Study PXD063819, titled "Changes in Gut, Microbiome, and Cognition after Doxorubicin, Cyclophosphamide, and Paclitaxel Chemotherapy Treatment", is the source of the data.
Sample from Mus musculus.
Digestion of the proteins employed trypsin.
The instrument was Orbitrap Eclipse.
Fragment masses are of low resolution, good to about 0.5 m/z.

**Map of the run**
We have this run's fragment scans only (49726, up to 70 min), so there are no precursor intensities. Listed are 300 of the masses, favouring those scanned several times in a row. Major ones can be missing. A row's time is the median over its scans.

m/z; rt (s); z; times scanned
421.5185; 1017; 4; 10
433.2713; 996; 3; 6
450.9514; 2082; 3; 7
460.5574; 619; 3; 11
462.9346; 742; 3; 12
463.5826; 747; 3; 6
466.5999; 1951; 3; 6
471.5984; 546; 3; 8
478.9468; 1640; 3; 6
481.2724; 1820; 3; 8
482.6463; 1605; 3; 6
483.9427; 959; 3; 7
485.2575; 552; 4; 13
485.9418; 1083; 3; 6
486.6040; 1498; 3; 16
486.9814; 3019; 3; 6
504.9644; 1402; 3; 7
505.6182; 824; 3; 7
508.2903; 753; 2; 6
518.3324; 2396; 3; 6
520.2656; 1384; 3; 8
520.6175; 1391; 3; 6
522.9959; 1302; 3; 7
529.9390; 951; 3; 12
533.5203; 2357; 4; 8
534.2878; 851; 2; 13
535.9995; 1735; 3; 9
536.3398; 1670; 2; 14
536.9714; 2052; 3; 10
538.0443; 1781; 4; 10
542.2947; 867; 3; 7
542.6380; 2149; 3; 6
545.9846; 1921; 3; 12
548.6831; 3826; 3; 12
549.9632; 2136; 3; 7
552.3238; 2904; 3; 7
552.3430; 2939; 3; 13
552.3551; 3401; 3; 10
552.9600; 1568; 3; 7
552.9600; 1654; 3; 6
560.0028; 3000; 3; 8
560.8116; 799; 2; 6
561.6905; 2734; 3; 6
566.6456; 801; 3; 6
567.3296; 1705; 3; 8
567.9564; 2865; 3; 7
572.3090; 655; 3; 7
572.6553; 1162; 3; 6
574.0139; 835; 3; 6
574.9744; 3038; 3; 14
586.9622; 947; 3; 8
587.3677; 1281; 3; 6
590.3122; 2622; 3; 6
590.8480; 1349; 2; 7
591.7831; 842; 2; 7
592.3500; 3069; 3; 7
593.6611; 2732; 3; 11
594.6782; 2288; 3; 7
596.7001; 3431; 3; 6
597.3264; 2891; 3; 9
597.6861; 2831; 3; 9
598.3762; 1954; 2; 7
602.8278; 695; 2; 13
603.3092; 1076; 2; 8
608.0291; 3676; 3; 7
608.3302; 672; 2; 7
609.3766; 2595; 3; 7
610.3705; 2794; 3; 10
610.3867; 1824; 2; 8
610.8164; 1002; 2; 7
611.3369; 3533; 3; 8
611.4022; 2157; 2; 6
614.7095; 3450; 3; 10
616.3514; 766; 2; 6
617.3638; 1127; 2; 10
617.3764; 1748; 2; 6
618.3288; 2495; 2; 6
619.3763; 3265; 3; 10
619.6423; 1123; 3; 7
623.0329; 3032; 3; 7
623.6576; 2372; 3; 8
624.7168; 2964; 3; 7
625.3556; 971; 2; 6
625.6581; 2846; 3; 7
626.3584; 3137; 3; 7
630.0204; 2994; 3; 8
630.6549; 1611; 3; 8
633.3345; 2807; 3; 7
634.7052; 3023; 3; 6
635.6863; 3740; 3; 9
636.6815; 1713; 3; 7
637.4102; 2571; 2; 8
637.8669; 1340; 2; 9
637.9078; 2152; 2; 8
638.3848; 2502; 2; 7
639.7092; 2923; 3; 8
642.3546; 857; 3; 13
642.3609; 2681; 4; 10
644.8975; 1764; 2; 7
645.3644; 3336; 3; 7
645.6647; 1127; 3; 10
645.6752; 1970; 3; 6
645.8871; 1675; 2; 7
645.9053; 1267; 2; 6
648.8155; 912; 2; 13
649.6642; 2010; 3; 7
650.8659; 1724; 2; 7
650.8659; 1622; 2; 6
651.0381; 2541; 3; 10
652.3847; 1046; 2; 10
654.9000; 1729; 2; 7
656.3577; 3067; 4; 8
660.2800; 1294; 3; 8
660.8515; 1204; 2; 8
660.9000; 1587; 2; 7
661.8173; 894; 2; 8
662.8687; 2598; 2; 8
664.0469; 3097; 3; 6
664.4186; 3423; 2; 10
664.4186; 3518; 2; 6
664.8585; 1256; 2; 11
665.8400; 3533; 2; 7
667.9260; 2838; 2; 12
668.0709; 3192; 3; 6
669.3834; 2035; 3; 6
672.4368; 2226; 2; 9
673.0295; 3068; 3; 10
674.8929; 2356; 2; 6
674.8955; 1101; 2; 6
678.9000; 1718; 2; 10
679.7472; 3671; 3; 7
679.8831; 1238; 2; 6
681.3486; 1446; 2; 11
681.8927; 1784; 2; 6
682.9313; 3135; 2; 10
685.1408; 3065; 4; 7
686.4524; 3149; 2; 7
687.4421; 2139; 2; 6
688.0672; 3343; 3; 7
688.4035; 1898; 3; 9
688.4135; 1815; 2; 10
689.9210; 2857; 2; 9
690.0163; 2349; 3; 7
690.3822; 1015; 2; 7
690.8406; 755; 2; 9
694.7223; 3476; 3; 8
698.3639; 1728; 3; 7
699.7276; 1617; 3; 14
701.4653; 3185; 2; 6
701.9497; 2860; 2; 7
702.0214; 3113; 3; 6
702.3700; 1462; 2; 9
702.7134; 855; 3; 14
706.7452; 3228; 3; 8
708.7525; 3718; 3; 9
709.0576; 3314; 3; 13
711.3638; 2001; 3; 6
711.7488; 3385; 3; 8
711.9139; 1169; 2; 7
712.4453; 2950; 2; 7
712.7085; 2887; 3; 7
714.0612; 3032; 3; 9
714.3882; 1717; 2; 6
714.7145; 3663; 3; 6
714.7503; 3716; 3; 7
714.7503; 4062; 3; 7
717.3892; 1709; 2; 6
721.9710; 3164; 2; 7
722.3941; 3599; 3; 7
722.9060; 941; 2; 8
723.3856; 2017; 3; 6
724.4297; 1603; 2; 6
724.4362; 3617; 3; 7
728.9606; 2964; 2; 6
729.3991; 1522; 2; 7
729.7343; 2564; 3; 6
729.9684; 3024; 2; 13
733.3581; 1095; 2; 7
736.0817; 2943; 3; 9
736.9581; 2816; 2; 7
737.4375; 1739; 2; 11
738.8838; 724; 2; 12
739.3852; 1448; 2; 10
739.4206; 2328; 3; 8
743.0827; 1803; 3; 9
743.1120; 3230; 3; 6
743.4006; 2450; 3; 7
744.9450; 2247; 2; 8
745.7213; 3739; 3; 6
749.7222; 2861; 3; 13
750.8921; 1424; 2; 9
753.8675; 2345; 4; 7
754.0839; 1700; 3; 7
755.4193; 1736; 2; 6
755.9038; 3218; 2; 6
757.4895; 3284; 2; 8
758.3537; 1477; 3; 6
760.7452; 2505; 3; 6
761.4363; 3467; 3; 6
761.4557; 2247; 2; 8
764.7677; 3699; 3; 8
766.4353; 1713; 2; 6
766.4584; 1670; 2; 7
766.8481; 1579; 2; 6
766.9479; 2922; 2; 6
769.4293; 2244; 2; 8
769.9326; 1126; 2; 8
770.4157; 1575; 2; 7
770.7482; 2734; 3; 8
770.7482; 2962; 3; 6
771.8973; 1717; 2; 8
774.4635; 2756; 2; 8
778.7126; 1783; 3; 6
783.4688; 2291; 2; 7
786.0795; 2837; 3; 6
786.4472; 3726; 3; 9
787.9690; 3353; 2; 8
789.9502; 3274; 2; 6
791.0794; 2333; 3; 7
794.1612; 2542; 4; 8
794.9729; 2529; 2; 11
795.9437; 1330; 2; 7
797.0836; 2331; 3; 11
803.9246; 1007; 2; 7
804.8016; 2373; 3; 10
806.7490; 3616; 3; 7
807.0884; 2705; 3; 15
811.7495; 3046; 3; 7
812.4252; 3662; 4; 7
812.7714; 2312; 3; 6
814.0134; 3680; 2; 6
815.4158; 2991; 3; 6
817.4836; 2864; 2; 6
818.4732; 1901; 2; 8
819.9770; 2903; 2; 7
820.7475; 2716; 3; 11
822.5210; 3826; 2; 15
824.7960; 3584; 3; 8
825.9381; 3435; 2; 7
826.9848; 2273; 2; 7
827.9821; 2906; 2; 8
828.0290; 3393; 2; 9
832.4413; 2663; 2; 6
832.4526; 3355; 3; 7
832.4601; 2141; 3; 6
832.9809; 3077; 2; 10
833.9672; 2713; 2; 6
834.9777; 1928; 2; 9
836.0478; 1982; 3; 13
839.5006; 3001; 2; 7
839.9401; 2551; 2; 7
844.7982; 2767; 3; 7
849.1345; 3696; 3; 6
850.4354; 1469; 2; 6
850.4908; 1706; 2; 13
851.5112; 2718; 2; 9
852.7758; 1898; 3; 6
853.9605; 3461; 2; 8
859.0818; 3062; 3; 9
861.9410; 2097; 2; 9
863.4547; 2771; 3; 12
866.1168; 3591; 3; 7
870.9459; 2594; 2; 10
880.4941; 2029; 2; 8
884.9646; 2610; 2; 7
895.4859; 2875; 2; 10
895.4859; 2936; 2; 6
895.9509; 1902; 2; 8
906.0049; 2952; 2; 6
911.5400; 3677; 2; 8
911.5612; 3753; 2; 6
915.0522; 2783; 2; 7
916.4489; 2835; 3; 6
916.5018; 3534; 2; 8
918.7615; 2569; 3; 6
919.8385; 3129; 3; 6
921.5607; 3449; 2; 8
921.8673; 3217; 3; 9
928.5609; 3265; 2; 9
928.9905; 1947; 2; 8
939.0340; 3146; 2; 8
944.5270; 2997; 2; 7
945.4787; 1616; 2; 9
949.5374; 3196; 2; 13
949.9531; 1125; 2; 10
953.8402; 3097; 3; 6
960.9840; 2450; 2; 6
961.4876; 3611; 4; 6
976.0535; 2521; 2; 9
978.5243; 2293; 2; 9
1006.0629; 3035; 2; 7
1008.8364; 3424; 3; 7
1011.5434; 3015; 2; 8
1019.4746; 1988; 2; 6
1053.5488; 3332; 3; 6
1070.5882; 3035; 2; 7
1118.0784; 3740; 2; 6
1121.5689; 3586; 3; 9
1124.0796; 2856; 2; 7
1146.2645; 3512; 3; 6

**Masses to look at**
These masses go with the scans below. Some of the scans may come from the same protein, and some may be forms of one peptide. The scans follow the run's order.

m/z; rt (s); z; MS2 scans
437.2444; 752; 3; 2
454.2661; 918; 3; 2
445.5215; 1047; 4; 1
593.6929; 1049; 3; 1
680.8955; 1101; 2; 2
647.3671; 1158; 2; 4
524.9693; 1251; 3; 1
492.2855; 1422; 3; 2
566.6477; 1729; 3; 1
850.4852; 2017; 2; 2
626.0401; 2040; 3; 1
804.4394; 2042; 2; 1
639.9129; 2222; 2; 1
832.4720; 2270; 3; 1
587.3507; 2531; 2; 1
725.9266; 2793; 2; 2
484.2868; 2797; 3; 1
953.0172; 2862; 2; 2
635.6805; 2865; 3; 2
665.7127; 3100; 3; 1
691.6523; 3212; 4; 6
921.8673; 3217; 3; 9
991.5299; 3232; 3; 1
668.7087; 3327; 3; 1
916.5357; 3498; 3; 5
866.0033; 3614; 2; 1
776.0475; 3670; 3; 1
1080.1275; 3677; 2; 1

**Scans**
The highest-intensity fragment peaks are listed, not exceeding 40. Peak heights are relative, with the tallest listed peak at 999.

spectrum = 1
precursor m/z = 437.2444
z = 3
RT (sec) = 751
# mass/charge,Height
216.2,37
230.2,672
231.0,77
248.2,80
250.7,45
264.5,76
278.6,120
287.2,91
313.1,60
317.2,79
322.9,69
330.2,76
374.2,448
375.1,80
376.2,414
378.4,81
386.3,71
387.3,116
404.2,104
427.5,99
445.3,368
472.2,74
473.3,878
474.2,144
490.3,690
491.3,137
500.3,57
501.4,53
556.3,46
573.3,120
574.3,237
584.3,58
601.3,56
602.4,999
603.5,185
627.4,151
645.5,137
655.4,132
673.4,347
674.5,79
Peptide call: [+229.1629]-SGVEAM[+15.9949]NK[+229.1629]
Conf.: 99%
Could also be: none close
Annotated peaks:
- 376.2: y1
- 490.3: y2
- 317.2: b1
- 374.2: b2
- 473.3: b3
- 602.4: b4
- 673.4: b5
- 584.3: b4-H2O
- 445.3: a3
- 375.1: b2 isotope
- 474.2: b3 isotope
- 491.3: y2 isotope
- 603.5: b4 isotope
- 674.5: b5 isotope

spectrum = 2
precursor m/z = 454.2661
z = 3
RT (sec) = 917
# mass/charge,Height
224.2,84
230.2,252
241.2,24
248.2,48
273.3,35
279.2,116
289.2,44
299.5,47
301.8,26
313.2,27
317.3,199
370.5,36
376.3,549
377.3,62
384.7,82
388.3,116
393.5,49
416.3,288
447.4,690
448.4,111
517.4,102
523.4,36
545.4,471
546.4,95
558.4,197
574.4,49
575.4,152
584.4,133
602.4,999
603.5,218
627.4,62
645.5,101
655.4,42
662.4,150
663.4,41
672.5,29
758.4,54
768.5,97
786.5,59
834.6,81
Peptide call: [+229.1629]-EGEIQAGAK[+229.1629]
Conf.: 99%
Could also be: none close
Annotated peaks:
- 376.3: y1
- 447.4: y2
- 224.2: y2++
- 575.4: y4
- 416.3: b2
- 545.4: b3
- 786.5: b5
- 558.4: y4-NH3
- 768.5: b5-H2O
- 384.7: b5-H2O++
- 388.3: a2
- 517.4: a3
- 377.3: y1 isotope
- 448.4: y2 isotope
- 546.4: b3 isotope

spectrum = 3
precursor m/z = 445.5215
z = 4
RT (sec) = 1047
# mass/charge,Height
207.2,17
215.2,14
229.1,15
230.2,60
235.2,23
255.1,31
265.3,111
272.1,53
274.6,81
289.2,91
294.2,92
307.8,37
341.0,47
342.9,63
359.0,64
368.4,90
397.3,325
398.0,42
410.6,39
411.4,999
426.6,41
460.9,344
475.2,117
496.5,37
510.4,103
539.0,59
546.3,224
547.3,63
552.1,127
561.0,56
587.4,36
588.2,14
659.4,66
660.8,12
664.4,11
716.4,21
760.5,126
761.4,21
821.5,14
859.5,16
Peptide call: [+229.1629]-K[+229.1629]PHVVTIAGENR
Conf.: 99%
Could also be: none close
Annotated peaks:
- 289.2: y2
- 475.2: y4
- 546.3: y5
- 659.4: y6
- 760.5: y7
- 859.5: y8
- 587.4: b1
- 294.2: b1++
- 342.9: b2++
- 821.5: b3
- 411.4: b3++
- 460.9: b4++
- 510.4: b5++
- 561.0: b6++
- 272.1: y2-NH3
- 552.1: b6-H2O++
- 547.3: y5 isotope
- 588.2: b1 isotope
- 761.4: y7 isotope

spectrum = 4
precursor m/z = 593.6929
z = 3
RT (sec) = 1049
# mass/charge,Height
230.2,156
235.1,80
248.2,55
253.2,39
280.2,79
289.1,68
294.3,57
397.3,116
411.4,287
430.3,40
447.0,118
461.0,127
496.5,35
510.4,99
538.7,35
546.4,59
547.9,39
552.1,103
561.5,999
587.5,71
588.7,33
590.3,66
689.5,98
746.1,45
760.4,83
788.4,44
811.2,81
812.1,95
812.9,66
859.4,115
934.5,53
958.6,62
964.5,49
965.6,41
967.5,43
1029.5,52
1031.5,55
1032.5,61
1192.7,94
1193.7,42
Same neutral mass as scan 3, at another charge and at about the same time. Shared peaks include that scan's b1++, b3++, b4++, b5++, y2, y5, y7 and y8.
Peptide call: [+229.1629]-K[+229.1629]PHVVTIAGENR
Conf.: 99%
Could also be: none close
Annotated peaks:
- 289.1: y2
- 546.4: y5
- 760.4: y7
- 859.4: y8
- 430.3: y8++
- 958.6: y9
- 1192.7: y11
- 587.5: b1
- 294.3: b1++
- 411.4: b3++
- 461.0: b4++
- 510.4: b5++
- 746.1: b10++
- 552.1: b6-H2O++
- 588.7: b1 isotope
- 1193.7: y11 isotope

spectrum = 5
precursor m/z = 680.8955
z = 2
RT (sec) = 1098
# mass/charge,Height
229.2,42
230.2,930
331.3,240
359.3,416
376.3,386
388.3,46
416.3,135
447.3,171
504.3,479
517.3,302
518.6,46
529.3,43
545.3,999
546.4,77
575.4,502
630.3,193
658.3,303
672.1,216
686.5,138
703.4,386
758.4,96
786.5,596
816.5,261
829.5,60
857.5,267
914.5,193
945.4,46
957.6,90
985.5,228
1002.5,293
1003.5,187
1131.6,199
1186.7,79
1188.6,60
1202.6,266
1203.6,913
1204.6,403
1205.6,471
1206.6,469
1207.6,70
The same neutral mass as scan 2, in a different charge state, but 3 min later. The peaks in common include scan 2's b2, b3, b5, y1, y2 and y4.
Peptide call: [+229.1629]-EGEIQAGAK[+229.1629]
Conf.: 99%
Could also be: none close
Annotated peaks:
- 376.3: y1
- 447.3: y2
- 504.3: y3
- 575.4: y4
- 703.4: y5
- 816.5: y6
- 1002.5: y8
- 359.3: b1
- 416.3: b2
- 545.3: b3
- 658.3: b4
- 786.5: b5
- 857.5: b6
- 914.5: b7
- 985.5: b8
- 331.3: a1
- 388.3: a2
- 517.3: a3
- 630.3: a4
- 758.4: a5
- 829.5: a6
- 957.6: a8
- 672.1: parent-H2O++
- 546.4: b3 isotope
- 1003.5: y8 isotope

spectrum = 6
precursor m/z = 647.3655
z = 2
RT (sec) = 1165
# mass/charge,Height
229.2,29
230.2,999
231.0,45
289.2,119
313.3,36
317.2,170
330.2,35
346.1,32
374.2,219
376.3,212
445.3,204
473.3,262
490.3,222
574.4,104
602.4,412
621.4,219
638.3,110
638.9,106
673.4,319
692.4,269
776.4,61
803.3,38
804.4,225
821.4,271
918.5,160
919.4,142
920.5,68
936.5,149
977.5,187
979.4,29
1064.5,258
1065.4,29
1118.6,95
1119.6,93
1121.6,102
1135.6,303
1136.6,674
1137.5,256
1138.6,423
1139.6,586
Compared with scan 1, the neutral mass is about 15.99 Da lighter. The peaks in common include scan 1's b1, b2, b3, b4, b5, y1 and y2.
Peptide call: [+229.1629]-SGVEAMNK[+229.1629]
Conf.: 99%
Could also be: none close
Annotated peaks:
- 376.3: y1
- 490.3: y2
- 621.4: y3
- 692.4: y4
- 821.4: y5
- 977.5: y7
- 317.2: b1
- 374.2: b2
- 473.3: b3
- 602.4: b4
- 673.4: b5
- 804.4: b6
- 918.5: b7
- 803.3: y5-H2O
- 289.2: a1
- 346.1: a2
- 445.3: a3
- 574.4: a4
- 776.4: a6
- 638.3: parent-H2O++

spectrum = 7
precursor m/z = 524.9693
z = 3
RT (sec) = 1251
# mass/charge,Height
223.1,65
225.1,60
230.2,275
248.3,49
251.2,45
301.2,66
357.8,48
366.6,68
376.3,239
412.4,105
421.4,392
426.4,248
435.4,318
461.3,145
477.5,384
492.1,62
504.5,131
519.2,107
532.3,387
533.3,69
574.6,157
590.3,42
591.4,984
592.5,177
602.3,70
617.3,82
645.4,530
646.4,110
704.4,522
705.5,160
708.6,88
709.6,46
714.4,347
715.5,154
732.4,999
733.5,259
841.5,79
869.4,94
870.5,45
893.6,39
Peptide call: [+229.1629]-AC[+57.0215]ALSHINTK[+229.1629]
Conf.: 99%
Could also be: none close
Annotated peaks:
- 376.3: y1
- 477.5: y2
- 591.4: y3
- 704.4: y4
- 841.5: y5
- 421.4: y5++
- 301.2: b1
- 461.3: b2
- 532.3: b3
- 645.4: b4
- 732.4: b5
- 366.6: b5++
- 869.4: b6
- 435.4: b6++
- 412.4: y5-H2O++
- 714.4: b5-H2O
- 357.8: b5-H2O++
- 426.4: b6-H2O++
- 590.3: b9-H2O++
- 617.3: a4
- 519.2: parent-H2O+++
- 533.3: b3 isotope
- 592.5: y3 isotope
- 646.4: b4 isotope
- 705.5: y4 isotope
- 715.5: b5-H2O isotope
- 733.5: b5 isotope
- 870.5: b6 isotope

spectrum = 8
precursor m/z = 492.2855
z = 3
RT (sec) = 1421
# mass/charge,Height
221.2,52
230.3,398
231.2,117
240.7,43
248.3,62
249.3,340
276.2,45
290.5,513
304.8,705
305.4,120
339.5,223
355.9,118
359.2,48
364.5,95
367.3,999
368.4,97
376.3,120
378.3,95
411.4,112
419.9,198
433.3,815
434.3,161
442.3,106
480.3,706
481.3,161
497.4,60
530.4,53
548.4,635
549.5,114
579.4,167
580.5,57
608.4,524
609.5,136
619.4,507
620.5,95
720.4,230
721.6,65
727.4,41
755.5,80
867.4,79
Peptide call: [+229.1629]-HIQFTADGK[+229.1629]
Conf.: 99%
Could also be: none close
Annotated peaks:
- 376.3: y1
- 433.3: y2
- 548.4: y3
- 619.4: y4
- 720.4: y5
- 867.4: y6
- 367.3: b1
- 480.3: b2
- 240.7: b2++
- 608.4: b3
- 304.8: b3++
- 755.5: b4
- 378.3: b4++
- 359.2: y1-NH3
- 530.4: y3-H2O
- 419.9: b5-H2O++
- 368.4: b1 isotope
- 481.3: b2 isotope
- 549.5: y3 isotope
- 609.5: b3 isotope
- 620.5: y4 isotope
- 721.6: y5 isotope

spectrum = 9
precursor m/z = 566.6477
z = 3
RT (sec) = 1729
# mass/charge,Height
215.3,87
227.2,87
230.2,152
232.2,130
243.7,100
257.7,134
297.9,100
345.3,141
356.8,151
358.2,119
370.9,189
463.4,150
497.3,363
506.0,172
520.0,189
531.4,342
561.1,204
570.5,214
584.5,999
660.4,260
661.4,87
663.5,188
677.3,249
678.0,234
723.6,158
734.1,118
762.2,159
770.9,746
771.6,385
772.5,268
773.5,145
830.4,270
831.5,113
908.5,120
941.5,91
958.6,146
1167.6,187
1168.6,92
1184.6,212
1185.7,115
Peptide call: [+229.1629]-QRPEQGLEWIGR
Conf.: 99%
Could also be: none close
Annotated peaks:
- 232.2: y2
- 345.3: y3
- 531.4: y4
- 660.4: y5
- 830.4: y7
- 958.6: y8
- 1184.6: y10
- 358.2: b1
- 257.7: b2++
- 370.9: b4++
- 463.4: b6++
- 520.0: b7++
- 1167.6: b8
- 584.5: b8++
- 677.3: b9++
- 734.1: b10++
- 941.5: y8-NH3
- 497.3: b2-NH3
- 908.5: b6-NH3
- 661.4: y5 isotope
- 831.5: y7 isotope
- 1168.6: b8 isotope
- 1185.7: y10 isotope

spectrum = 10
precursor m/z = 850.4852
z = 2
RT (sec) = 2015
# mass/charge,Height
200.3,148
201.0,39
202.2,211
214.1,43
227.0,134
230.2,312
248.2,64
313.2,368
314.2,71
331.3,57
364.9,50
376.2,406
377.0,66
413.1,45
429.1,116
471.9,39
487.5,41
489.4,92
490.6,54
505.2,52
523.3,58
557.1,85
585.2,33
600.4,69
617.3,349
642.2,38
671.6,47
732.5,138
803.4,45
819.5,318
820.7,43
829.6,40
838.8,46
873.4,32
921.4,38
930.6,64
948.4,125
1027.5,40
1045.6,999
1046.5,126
Peptide call: [+229.1629]-FYLEVSQDLK[+229.1629]
Conf.: 90%
Could also be: [+229.1629]-FYLEVSDQLK[+229.1629], 10%
These differ by one swap of neighbours.
Annotated peaks (best match):
- 376.2: y1
- 489.4: y2
- 732.5: y4
- 819.5: y5

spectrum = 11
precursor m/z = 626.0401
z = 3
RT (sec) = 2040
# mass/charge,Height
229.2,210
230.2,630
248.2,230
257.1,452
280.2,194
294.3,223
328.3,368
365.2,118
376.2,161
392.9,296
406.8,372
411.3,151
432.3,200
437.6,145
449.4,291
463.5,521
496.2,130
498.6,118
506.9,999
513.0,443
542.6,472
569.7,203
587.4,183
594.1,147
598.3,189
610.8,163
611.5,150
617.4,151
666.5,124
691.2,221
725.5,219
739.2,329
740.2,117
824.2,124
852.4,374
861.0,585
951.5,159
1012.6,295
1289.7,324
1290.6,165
Peptide call: [+229.1629]-K[+229.1629]PQLVIGGESFSR
Conf.: 99%
Could also be: none close
Annotated peaks:
- 496.2: y4
- 739.2: y7
- 852.4: y8
- 951.5: y9
- 1289.7: y12
- 587.4: b1
- 294.3: b1++
- 406.8: b3++
- 463.5: b4++
- 513.0: b5++
- 569.7: b6++
- 598.3: b7++
- 691.2: b9++
- 666.5: b2-H2O
- 617.4: b8-H2O++
- 725.5: b10-H2O++
- 740.2: y7 isotope
- 1290.6: y12 isotope

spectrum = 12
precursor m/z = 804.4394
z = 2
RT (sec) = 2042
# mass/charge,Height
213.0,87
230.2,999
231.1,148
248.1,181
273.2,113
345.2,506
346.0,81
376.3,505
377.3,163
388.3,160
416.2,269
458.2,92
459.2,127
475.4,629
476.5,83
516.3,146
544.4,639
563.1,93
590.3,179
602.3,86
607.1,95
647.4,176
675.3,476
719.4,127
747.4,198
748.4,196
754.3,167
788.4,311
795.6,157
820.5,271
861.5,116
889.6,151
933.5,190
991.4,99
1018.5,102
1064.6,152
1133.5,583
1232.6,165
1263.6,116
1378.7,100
Peptide call: [+229.1629]-DAQMLTEDVK[+229.1629]
Conf.: 99%
Could also be: none close
Annotated peaks:
- 376.3: y1
- 475.4: y2
- 590.3: y3
- 719.4: y4
- 820.5: y5
- 933.5: y6
- 1064.6: y7
- 1263.6: y9
- 345.2: b1
- 416.2: b2
- 544.4: b3
- 675.3: b4
- 788.4: b5
- 889.6: b6
- 1018.5: b7
- 1133.5: b8
- 1232.6: b9
- 388.3: a2
- 516.3: a3
- 647.4: a4
- 861.5: a6
- 795.6: parent-H2O++
- 377.3: y1 isotope
- 476.5: y2 isotope

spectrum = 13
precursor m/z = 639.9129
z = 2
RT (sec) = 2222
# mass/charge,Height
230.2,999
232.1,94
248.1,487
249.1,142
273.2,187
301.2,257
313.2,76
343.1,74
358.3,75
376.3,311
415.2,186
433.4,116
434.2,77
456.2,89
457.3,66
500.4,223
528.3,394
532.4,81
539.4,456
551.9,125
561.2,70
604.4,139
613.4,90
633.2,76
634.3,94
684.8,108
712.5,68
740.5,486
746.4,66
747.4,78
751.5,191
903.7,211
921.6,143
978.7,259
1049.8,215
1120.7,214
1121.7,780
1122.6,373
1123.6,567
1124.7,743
Peptide call: [+229.1629]-AGGLLVYK[+229.1629]
Conf.: 99%
Could also be: none close
Annotated peaks:
- 376.3: y1
- 539.4: y2
- 751.5: y4
- 921.6: y6
- 978.7: y7
- 301.2: b1
- 415.2: b3
- 528.3: b4
- 740.5: b6
- 903.7: b7
- 273.2: a1
- 500.4: a4
- 613.4: a5
- 712.5: a6

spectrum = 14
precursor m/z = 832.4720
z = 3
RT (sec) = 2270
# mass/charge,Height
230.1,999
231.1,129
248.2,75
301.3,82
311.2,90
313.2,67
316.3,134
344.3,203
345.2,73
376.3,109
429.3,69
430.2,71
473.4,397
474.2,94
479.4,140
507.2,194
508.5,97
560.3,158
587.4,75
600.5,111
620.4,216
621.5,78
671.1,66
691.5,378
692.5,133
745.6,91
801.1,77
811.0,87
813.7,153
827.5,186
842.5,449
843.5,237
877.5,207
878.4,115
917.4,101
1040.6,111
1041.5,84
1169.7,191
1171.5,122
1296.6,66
Peptide call: [+229.1629]-NYLAWYQQK[+229.1629]PGQSPK[+229.1629]
Conf.: 99%
Could also be: none close
Annotated peaks:
- 376.3: y1
- 473.4: y2
- 560.3: y3
- 745.6: y5
- 842.5: y6
- 600.5: y7++
- 344.3: b1
- 507.2: b2
- 620.4: b3
- 691.5: b4
- 877.5: b5
- 1040.6: b6
- 1296.6: b8
- 827.5: b9++
- 801.1: y10-H2O++
- 316.3: a1
- 479.4: a2
- 474.2: y2 isotope
- 621.5: b3 isotope
- 692.5: b4 isotope
- 843.5: y6 isotope
- 878.4: b5 isotope
- 1041.5: b6 isotope

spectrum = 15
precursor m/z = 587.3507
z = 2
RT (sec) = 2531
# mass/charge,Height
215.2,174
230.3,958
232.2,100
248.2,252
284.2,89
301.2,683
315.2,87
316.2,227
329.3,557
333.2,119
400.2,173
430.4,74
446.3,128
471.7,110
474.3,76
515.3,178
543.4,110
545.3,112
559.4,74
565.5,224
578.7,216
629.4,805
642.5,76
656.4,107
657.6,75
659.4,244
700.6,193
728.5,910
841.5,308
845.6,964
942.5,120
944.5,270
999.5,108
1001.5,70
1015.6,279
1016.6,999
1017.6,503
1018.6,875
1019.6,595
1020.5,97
Peptide call: [+229.1629]-VWNVITGR
Conf.: 99%
Could also be: none close
Annotated peaks:
- 232.2: y2
- 333.2: y3
- 446.3: y4
- 545.3: y5
- 659.4: y6
- 845.6: y7
- 329.3: b1
- 515.3: b2
- 629.4: b3
- 728.5: b4
- 841.5: b5
- 942.5: b6
- 999.5: b7
- 315.2: y3-H2O
- 316.2: y3-NH3
- 642.5: y6-NH3
- 301.2: a1

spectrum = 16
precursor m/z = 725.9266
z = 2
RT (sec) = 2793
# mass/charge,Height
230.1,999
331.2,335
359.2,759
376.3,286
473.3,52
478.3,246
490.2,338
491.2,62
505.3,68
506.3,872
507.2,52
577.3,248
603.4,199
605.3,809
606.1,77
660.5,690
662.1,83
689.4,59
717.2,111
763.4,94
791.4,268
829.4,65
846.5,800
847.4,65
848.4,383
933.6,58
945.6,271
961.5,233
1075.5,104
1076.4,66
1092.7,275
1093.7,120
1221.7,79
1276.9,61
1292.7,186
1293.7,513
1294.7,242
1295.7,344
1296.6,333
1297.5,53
Peptide call: [+229.1629]-EFVWGLNK[+229.1629]
Conf.: 99%
Could also be: none close
Annotated peaks:
- 376.3: y1
- 490.2: y2
- 603.4: y3
- 660.5: y4
- 846.5: y5
- 945.6: y6
- 1092.7: y7
- 359.2: b1
- 506.3: b2
- 605.3: b3
- 791.4: b4
- 848.4: b5
- 961.5: b6
- 1075.5: b7
- 829.4: y5-NH3
- 331.2: a1
- 478.3: a2
- 577.3: a3
- 763.4: a4
- 933.6: a6
- 717.2: parent-H2O++
- 491.2: y2 isotope
- 507.2: b2 isotope
- 847.4: y5 isotope
- 1076.4: b7 isotope
- 1093.7: y7 isotope

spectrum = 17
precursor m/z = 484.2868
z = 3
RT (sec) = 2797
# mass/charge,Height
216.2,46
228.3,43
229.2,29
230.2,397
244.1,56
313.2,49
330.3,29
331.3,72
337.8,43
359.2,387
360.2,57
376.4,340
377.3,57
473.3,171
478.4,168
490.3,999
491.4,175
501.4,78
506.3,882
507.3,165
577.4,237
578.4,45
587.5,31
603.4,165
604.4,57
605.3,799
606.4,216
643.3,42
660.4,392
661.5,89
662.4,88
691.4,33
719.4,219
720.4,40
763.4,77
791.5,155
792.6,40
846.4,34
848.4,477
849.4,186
The same neutral mass as scan 16, in a different charge state and at about the same time. Shared peaks include scan 16's b3, b4, b5, y1, y2, y3, y4 and y5.
Peptide call: [+229.1629]-EFVWGLNK[+229.1629]
Conf.: 99%
Could also be: none close
Annotated peaks:
- 376.4: y1
- 490.3: y2
- 603.4: y3
- 660.4: y4
- 846.4: y5
- 359.2: b1
- 506.3: b2
- 605.3: b3
- 791.5: b4
- 848.4: b5
- 577.4: a3
- 473.3: y6++ or y2-NH3
- 360.2: b1 isotope
- 377.3: y1 isotope
- 491.4: y2 isotope
- 507.3: b2 isotope
- 604.4: y3 isotope
- 606.4: b3 isotope
- 661.5: y4 isotope
- 792.6: b4 isotope
- 849.4: b5 isotope

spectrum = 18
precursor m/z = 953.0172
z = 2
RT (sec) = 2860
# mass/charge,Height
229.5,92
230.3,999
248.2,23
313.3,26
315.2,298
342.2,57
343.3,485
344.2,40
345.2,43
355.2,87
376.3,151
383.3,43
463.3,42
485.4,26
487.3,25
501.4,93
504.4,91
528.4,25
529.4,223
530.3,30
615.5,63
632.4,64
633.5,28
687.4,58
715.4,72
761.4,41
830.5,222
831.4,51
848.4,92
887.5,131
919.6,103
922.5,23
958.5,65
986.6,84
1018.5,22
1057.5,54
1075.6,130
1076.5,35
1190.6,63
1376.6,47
Peptide call: [+229.1629]-LWWDGVASEQQK[+229.1629]
Conf.: 99%
Could also be: none close
Annotated peaks:
- 376.3: y1
- 504.4: y2
- 632.4: y3
- 761.4: y4
- 848.4: y5
- 919.6: y6
- 1018.5: y7
- 1075.6: y8
- 1190.6: y9
- 1376.6: y10
- 343.3: b1
- 529.4: b2
- 715.4: b3
- 830.5: b4
- 887.5: b5
- 986.6: b6
- 1057.5: b7
- 487.3: y2-NH3
- 615.5: y3-NH3
- 315.2: a1
- 501.4: a2
- 687.4: a3
- 958.5: a6
- 530.3: b2 isotope
- 633.5: y3 isotope
- 1076.5: y8 isotope

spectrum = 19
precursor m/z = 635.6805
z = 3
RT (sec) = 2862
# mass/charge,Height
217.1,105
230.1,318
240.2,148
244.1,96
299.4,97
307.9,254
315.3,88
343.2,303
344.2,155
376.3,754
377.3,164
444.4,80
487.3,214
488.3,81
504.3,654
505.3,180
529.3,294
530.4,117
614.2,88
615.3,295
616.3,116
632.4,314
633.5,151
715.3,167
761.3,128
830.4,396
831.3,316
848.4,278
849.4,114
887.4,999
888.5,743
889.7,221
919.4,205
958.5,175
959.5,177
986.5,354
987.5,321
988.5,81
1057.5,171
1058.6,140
The same neutral mass as scan 18, in a different charge state and at about the same time. The peaks in common include that scan's b6, b7, y1, y2, y3, y4, y5 and y6.
Peptide call: [+229.1629]-LWWDGVASEQQK[+229.1629]
Conf.: 99%
Could also be: none close
Annotated peaks:
- 376.3: y1
- 504.3: y2
- 632.4: y3
- 761.3: y4
- 848.4: y5
- 919.4: y6
- 343.2: b1
- 715.3: b3
- 830.4: b4
- 887.4: b5
- 986.5: b6
- 1057.5: b7
- 487.3: y2-NH3
- 615.3: y3-NH3
- 315.3: a1
- 529.3: b2 or b7++
- 377.3: y1 isotope
- 488.3: y2-NH3 isotope
- 505.3: y2 isotope
- 616.3: y3-NH3 isotope
- 633.5: y3 isotope
- 849.4: y5 isotope
- 1058.6: b7 isotope

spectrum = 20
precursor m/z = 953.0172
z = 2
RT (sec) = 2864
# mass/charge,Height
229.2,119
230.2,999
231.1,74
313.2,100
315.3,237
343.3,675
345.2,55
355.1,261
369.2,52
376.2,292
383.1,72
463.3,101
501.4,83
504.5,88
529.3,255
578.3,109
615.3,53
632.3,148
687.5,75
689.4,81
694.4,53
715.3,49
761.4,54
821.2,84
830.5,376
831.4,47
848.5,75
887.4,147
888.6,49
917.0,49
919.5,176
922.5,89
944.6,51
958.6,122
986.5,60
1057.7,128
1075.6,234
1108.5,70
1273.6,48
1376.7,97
Same precursor as scan 18 and at about the same time. The peaks in common include scan 18's y1, y2, y3, y4, y5, y6, y8 and y10.
Peptide call: [+229.1629]-LWWDGVASEQQK[+229.1629]
Conf.: 99%
Could also be: none close
Annotated peaks:
- 376.2: y1
- 504.5: y2
- 632.3: y3
- 761.4: y4
- 848.5: y5
- 919.5: y6
- 1075.6: y8
- 1376.7: y10
- 343.3: b1
- 529.3: b2
- 715.3: b3
- 830.5: b4
- 887.4: b5
- 986.5: b6
- 1057.7: b7
- 1273.6: b9
- 615.3: y3-NH3
- 315.3: a1
- 501.4: a2
- 687.5: a3
- 958.6: a6
- 888.6: b5 isotope

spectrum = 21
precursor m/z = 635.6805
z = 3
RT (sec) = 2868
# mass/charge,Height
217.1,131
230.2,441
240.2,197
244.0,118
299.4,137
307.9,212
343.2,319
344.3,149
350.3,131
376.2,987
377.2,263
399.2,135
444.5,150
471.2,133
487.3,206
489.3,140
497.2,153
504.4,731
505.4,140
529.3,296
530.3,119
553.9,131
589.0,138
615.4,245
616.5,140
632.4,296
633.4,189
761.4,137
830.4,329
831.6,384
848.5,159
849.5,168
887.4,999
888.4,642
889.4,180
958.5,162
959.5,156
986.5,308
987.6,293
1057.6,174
The same precursor as scan 19 and at about the same time. The peaks in common include scan 19's b5, b6, b7, y1, y2, y3, y4 and y5.
Peptide call: [+229.1629]-LWWDGVASEQQK[+229.1629]
Conf.: 99%
Could also be: none close
Annotated peaks:
- 376.2: y1
- 504.4: y2
- 632.4: y3
- 761.4: y4
- 848.5: y5
- 343.2: b1
- 830.4: b4
- 887.4: b5
- 986.5: b6
- 1057.6: b7
- 487.3: y2-NH3
- 615.4: y3-NH3
- 529.3: b2 or b7++
- 377.2: y1 isotope
- 505.4: y2 isotope
- 888.4: b5 isotope

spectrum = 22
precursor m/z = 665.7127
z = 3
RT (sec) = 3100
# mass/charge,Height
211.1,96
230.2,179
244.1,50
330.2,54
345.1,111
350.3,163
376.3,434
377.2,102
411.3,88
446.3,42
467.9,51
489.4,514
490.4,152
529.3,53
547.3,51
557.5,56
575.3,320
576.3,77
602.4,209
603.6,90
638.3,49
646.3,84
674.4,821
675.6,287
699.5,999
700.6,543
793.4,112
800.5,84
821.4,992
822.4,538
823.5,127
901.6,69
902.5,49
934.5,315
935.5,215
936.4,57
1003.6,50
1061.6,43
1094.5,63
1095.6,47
Peptide call: [+229.1629]-DTEVFIC[+57.0215]TTPLLK[+229.1629]
Conf.: 99%
Could also be: none close
Annotated peaks:
- 376.3: y1
- 489.4: y2
- 602.4: y3
- 699.5: y4
- 350.3: y4++
- 800.5: y5
- 901.6: y6
- 1061.6: y7
- 345.1: b1
- 446.3: b2
- 575.3: b3
- 674.4: b4
- 821.4: b5
- 411.3: b5++
- 934.5: b6
- 467.9: b6++
- 1094.5: b7
- 547.3: a3
- 646.3: a4
- 793.4: a5
- 377.2: y1 isotope
- 490.4: y2 isotope
- 576.3: b3 isotope
- 603.6: y3 isotope
- 675.6: b4 isotope
- 700.6: y4 isotope
- 822.4: b5 isotope
- 902.5: y6 isotope
- 935.5: b6 isotope
- 1095.6: b7 isotope

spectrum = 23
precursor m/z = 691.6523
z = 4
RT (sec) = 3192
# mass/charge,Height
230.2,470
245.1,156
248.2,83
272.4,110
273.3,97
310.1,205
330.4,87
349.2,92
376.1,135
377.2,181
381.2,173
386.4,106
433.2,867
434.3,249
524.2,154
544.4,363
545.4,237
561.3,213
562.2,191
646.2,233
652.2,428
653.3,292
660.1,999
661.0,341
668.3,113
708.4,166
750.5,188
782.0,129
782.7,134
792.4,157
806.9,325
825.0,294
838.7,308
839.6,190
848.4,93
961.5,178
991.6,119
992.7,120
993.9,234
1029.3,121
Peptide call: [+229.1629]-FFQPVLK[+229.1629]PM[+15.9949]LPPDAFQGK[+229.1629]
Conf.: 99%
Could also be: none close
Annotated peaks:
- 376.1: y1
- 433.2: y2
- 561.3: y3
- 708.4: y4
- 991.6: y7
- 377.2: b1
- 524.2: b2
- 652.2: b3
- 848.4: b5
- 961.5: b6
- 660.1: b7++
- 782.0: b9++
- 838.7: b10++
- 349.2: a1
- 434.3: y2 isotope

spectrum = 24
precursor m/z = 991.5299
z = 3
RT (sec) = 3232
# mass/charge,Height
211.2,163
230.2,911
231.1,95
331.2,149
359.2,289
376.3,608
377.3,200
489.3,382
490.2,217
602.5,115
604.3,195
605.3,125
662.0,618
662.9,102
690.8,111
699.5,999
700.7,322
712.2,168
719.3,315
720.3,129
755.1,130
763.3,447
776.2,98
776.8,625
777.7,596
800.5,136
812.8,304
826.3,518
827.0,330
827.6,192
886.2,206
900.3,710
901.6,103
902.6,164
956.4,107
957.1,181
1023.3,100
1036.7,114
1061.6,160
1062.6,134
Relative to scan 22, the neutral mass is about 977.45 Da heavier. Recurring here: that scan's y1, y2, y3, y4, y5, y6 and y7. Moved by the same mass, divided by the ion's charge: that scan's b5++ to 900.3 (b11++ here), b6++ to 956.4 (b12++ here).
Peptide call: [+229.1629]-EMNDMK[+229.1629]DTEVFIC[+57.0215]TTPLLK[+229.1629]
Conf.: 99%
Could also be: none close
Annotated peaks:
- 376.3: y1
- 489.3: y2
- 602.5: y3
- 699.5: y4
- 800.5: y5
- 901.6: y6
- 1061.6: y7
- 359.2: b1
- 604.3: b3
- 719.3: b4
- 776.8: b9++
- 900.3: b11++
- 956.4: b12++
- 1036.7: b13++
- 331.2: a1
- 826.3: b10++ or y12++
- 377.3: y1 isotope
- 700.7: y4 isotope
- 720.3: b4 isotope
- 1062.6: y7 isotope

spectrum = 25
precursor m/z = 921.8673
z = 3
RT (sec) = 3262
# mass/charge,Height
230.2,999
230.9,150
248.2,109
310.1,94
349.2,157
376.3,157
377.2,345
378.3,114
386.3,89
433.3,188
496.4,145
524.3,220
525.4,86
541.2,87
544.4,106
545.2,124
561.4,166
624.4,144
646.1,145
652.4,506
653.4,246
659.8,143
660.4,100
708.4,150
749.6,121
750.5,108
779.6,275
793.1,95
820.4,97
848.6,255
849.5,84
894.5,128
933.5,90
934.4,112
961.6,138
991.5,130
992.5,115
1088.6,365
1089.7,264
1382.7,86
Same neutral mass as scan 23, in a different charge state. Recurring here: scan 23's b3, b5, b6, y1, y2, y3, y4 and y7.
Peptide call: [+229.1629]-FFQPVLK[+229.1629]PM[+15.9949]LPPDAFQGK[+229.1629]
Conf.: 99%
Could also be: none close
Annotated peaks:
- 376.3: y1
- 433.3: y2
- 561.4: y3
- 708.4: y4
- 779.6: y5
- 894.5: y6
- 991.5: y7
- 1088.6: y8
- 377.2: b1
- 524.3: b2
- 652.4: b3
- 848.6: b5
- 961.6: b6
- 544.4: y3-NH3
- 349.2: a1
- 624.4: a3
- 496.4: y7++ or a2
- 378.3: b1 isotope
- 525.4: b2 isotope
- 653.4: b3 isotope
- 849.5: b5 isotope
- 1089.7: y8 isotope

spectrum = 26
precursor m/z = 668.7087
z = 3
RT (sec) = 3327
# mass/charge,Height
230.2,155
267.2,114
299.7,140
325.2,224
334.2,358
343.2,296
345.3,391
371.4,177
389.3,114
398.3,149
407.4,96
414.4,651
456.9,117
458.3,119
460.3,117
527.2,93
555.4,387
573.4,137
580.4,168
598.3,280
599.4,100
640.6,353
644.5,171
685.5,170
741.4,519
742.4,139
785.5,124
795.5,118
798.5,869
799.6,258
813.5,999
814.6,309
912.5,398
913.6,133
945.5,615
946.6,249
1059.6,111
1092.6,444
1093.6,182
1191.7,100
Peptide call: [+229.1629]-LAPSSQVFFGPALDAVR
Conf.: 99%
Could also be: none close
Annotated peaks:
- 345.3: y3
- 460.3: y4
- 573.4: y5
- 644.5: y6
- 741.4: y7
- 371.4: y7++
- 798.5: y8
- 945.5: y9
- 1092.6: y10
- 1191.7: y11
- 343.2: b1
- 414.4: b2
- 598.3: b4
- 299.7: b4++
- 685.5: b5
- 813.5: b6
- 407.4: b6++
- 912.5: b7
- 456.9: b7++
- 1059.6: b8
- 580.4: b4-H2O
- 795.5: b6-H2O
- 785.5: a6
- 599.4: b4 isotope
- 742.4: y7 isotope
- 799.6: y8 isotope
- 814.6: b6 isotope
- 913.6: b7 isotope
- 946.6: y9 isotope
- 1093.6: y10 isotope

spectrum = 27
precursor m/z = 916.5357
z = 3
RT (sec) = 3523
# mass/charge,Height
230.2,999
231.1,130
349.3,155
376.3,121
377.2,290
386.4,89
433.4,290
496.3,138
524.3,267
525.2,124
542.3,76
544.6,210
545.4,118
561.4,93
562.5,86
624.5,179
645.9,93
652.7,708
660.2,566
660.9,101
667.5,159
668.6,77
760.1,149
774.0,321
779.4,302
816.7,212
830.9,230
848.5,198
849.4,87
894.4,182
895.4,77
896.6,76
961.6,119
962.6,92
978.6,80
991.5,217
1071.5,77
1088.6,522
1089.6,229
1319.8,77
Against scan 25, the neutral mass is about 15.99 Da lighter. Recurring here: scan 25's b6, y1, y2, y3, y5, y6, y7 and y8.
Peptide call: [+229.1629]-FFQPVLK[+229.1629]PMLPPDAFQGK[+229.1629]
Conf.: 99%
Could also be: none close
Annotated peaks:
- 376.3: y1
- 433.4: y2
- 561.4: y3
- 779.4: y5
- 894.4: y6
- 991.5: y7
- 1088.6: y8
- 377.2: b1
- 524.3: b2
- 848.5: b5
- 961.6: b6
- 660.2: b7++
- 774.0: b9++
- 830.9: b10++
- 1071.5: y8-NH3
- 349.3: a1
- 624.5: a3
- 496.3: a2 or y7++
- 525.2: b2 isotope
- 849.4: b5 isotope
- 895.4: y6 isotope
- 962.6: b6 isotope
- 1089.6: y8 isotope

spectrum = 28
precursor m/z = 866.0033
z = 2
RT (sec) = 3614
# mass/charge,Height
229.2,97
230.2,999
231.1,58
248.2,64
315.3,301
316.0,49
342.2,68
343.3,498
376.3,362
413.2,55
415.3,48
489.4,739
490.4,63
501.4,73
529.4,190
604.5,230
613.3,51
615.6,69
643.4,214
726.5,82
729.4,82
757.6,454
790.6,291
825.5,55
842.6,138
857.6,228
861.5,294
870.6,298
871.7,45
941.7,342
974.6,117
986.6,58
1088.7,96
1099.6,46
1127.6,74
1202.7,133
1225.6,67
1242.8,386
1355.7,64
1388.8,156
Peptide call: [+229.1629]-LWNNLAWDLK[+229.1629]
Conf.: 99%
Could also be: none close
Annotated peaks:
- 376.3: y1
- 489.4: y2
- 604.5: y3
- 790.6: y4
- 861.5: y5
- 974.6: y6
- 1088.7: y7
- 1202.7: y8
- 1388.8: y9
- 343.3: b1
- 529.4: b2
- 643.4: b3
- 757.6: b4
- 870.6: b5
- 941.7: b6
- 1127.6: b7
- 1242.8: b8
- 1355.7: b9
- 1225.6: b8-NH3
- 315.3: a1
- 501.4: a2
- 729.4: a4
- 842.6: a5
- 1099.6: a7
- 490.4: y2 isotope
- 871.7: b5 isotope

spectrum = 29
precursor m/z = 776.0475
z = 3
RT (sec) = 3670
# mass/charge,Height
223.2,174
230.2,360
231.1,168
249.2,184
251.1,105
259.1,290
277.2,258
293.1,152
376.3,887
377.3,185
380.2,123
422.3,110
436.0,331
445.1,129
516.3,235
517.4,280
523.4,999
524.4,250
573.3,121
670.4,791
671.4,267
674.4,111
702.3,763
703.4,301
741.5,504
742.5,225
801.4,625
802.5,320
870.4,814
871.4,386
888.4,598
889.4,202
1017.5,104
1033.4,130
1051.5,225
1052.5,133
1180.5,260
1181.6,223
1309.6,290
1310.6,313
Peptide call: [+229.1629]-NGDGEVSYEEFEAFFK[+229.1629]
Conf.: 99%
Could also be: none close
Annotated peaks:
- 376.3: y1
- 523.4: y2
- 670.4: y3
- 741.5: y4
- 870.4: y5
- 436.0: y5++
- 1017.5: y6
- 516.3: b3
- 573.3: b4
- 702.3: b5
- 801.4: b6
- 888.4: b7
- 1051.5: b8
- 1180.5: b9
- 1309.6: b10
- 1033.4: b8-H2O
- 517.4: b8-H2O++
- 674.4: a5
- 377.3: y1 isotope
- 524.4: y2 isotope
- 671.4: y3 isotope
- 703.4: b5 isotope
- 742.5: y4 isotope
- 802.5: b6 isotope
- 871.4: y5 isotope
- 889.4: b7 isotope
- 1052.5: b8 isotope
- 1181.6: b9 isotope

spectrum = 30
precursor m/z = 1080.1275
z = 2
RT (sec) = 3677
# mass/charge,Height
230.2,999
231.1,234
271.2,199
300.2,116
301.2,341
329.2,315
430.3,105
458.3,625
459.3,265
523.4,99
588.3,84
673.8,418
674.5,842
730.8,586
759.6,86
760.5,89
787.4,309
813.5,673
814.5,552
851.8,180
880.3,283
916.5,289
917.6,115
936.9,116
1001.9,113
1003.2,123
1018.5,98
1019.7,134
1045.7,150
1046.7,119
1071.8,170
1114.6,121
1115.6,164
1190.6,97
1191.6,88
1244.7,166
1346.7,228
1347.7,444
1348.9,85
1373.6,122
Peptide call: [+229.1629]-VTK[+229.1629]EEWDIIEGLIR
Conf.: 99%
Could also be: none close
Annotated peaks:
- 458.3: y4
- 813.5: y7
- 1114.6: y9
- 329.2: b1
- 430.3: b2
- 916.5: b4
- 1045.7: b5
- 1346.7: b7
- 673.8: b7++
- 730.8: b8++
- 271.2: y2-NH3
- 301.2: a1
- 759.6: a3
- 787.4: b3 or b9++
- 459.3: y4 isotope
- 917.6: b4 isotope
- 1046.7: b5 isotope

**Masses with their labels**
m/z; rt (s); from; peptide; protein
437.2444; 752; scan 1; [+229.1629]-SGVEAM[+15.9949]NK[+229.1629]; Decr1
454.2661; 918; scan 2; [+229.1629]-EGEIQAGAK[+229.1629]; Dync1i2
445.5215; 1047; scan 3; [+229.1629]-K[+229.1629]PHVVTIAGENR; Supt6h
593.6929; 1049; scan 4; [+229.1629]-K[+229.1629]PHVVTIAGENR; Supt6h
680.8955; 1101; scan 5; [+229.1629]-EGEIQAGAK[+229.1629]; Dync1i2
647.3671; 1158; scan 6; [+229.1629]-SGVEAMNK[+229.1629]; Decr1
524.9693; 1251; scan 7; [+229.1629]-AC[+57.0215]ALSHINTK[+229.1629]; Cryzl1
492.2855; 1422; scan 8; [+229.1629]-HIQFTADGK[+229.1629]; Apaf1
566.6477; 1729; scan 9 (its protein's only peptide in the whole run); [+229.1629]-QRPEQGLEWIGR; VDJ complex (A0NA69) (rests on one peptide)
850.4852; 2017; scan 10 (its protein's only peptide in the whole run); [+229.1629]-FYLEVSQDLK[+229.1629]; Aox1 (rests on one peptide)
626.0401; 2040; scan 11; [+229.1629]-K[+229.1629]PQLVIGGESFSR; Abhd3
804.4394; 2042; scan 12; [+229.1629]-DAQMLTEDVK[+229.1629]; Supt6h
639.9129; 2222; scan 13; [+229.1629]-AGGLLVYK[+229.1629]; Naglu
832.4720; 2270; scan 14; [+229.1629]-NYLAWYQQK[+229.1629]PGQSPK[+229.1629]; a variant or close relative of Igk
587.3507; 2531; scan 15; [+229.1629]-VWNVITGR; Apaf1
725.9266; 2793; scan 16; [+229.1629]-EFVWGLNK[+229.1629]; Prkcd (or a close relative)
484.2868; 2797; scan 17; [+229.1629]-EFVWGLNK[+229.1629]; Prkcd (or a close relative)
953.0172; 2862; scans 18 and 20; [+229.1629]-LWWDGVASEQQK[+229.1629]; Man2b2
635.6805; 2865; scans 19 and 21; [+229.1629]-LWWDGVASEQQK[+229.1629]; Man2b2
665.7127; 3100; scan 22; [+229.1629]-DTEVFIC[+57.0215]TTPLLK[+229.1629]; Nt5c
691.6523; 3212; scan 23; [+229.1629]-FFQPVLK[+229.1629]PM[+15.9949]LPPDAFQGK[+229.1629]; Decr1
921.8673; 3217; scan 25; [+229.1629]-FFQPVLK[+229.1629]PM[+15.9949]LPPDAFQGK[+229.1629]; Decr1
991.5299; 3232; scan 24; [+229.1629]-EMNDMK[+229.1629]DTEVFIC[+57.0215]TTPLLK[+229.1629]; Nt5c
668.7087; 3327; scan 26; [+229.1629]-LAPSSQVFFGPALDAVR; Esam
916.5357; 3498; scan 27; [+229.1629]-FFQPVLK[+229.1629]PMLPPDAFQGK[+229.1629]; Decr1
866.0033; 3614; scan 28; [+229.1629]-LWNNLAWDLK[+229.1629]; Man2b2
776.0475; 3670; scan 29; [+229.1629]-NGDGEVSYEEFEAFFK[+229.1629]; S100g
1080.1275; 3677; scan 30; [+229.1629]-VTK[+229.1629]EEWDIIEGLIR; Decr1

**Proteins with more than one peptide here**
- Scans 1, 6, 23, 25, 27 and 30: 3 peptides of 2,4-dienoyl-CoA reductase [(3E)-enoyl-CoA-producing], mitochondrial (Decr1, Q9CQ62). These scans cover residues 43-60, 215-222 and 317-330 of its 335 residues.
- Scans 3, 4 and 12: 2 peptides of Transcription elongation factor SPT6 (Supt6h, Q62383). These scans cover residues 844-865 of its 1726 residues.
- Scans 8 and 15: 2 peptides of Apoptotic protease-activating factor 1 (Apaf1, O88879). These scans cover residues 1008-1016 and 1069-1076 of its 1249 residues.
- Scans 18, 19, 20, 21 and 28: 2 peptides of Epididymis-specific alpha-mannosidase (Man2b2, O54782). These scans cover residues 82-93 and 807-816 of its 1018 residues.
- Scans 22 and 24: 2 peptides of 5'(3')-deoxyribonucleotidase, cytosolic type (Nt5c, Q9JM14). These scans cover residues 88-106 of its 200 residues.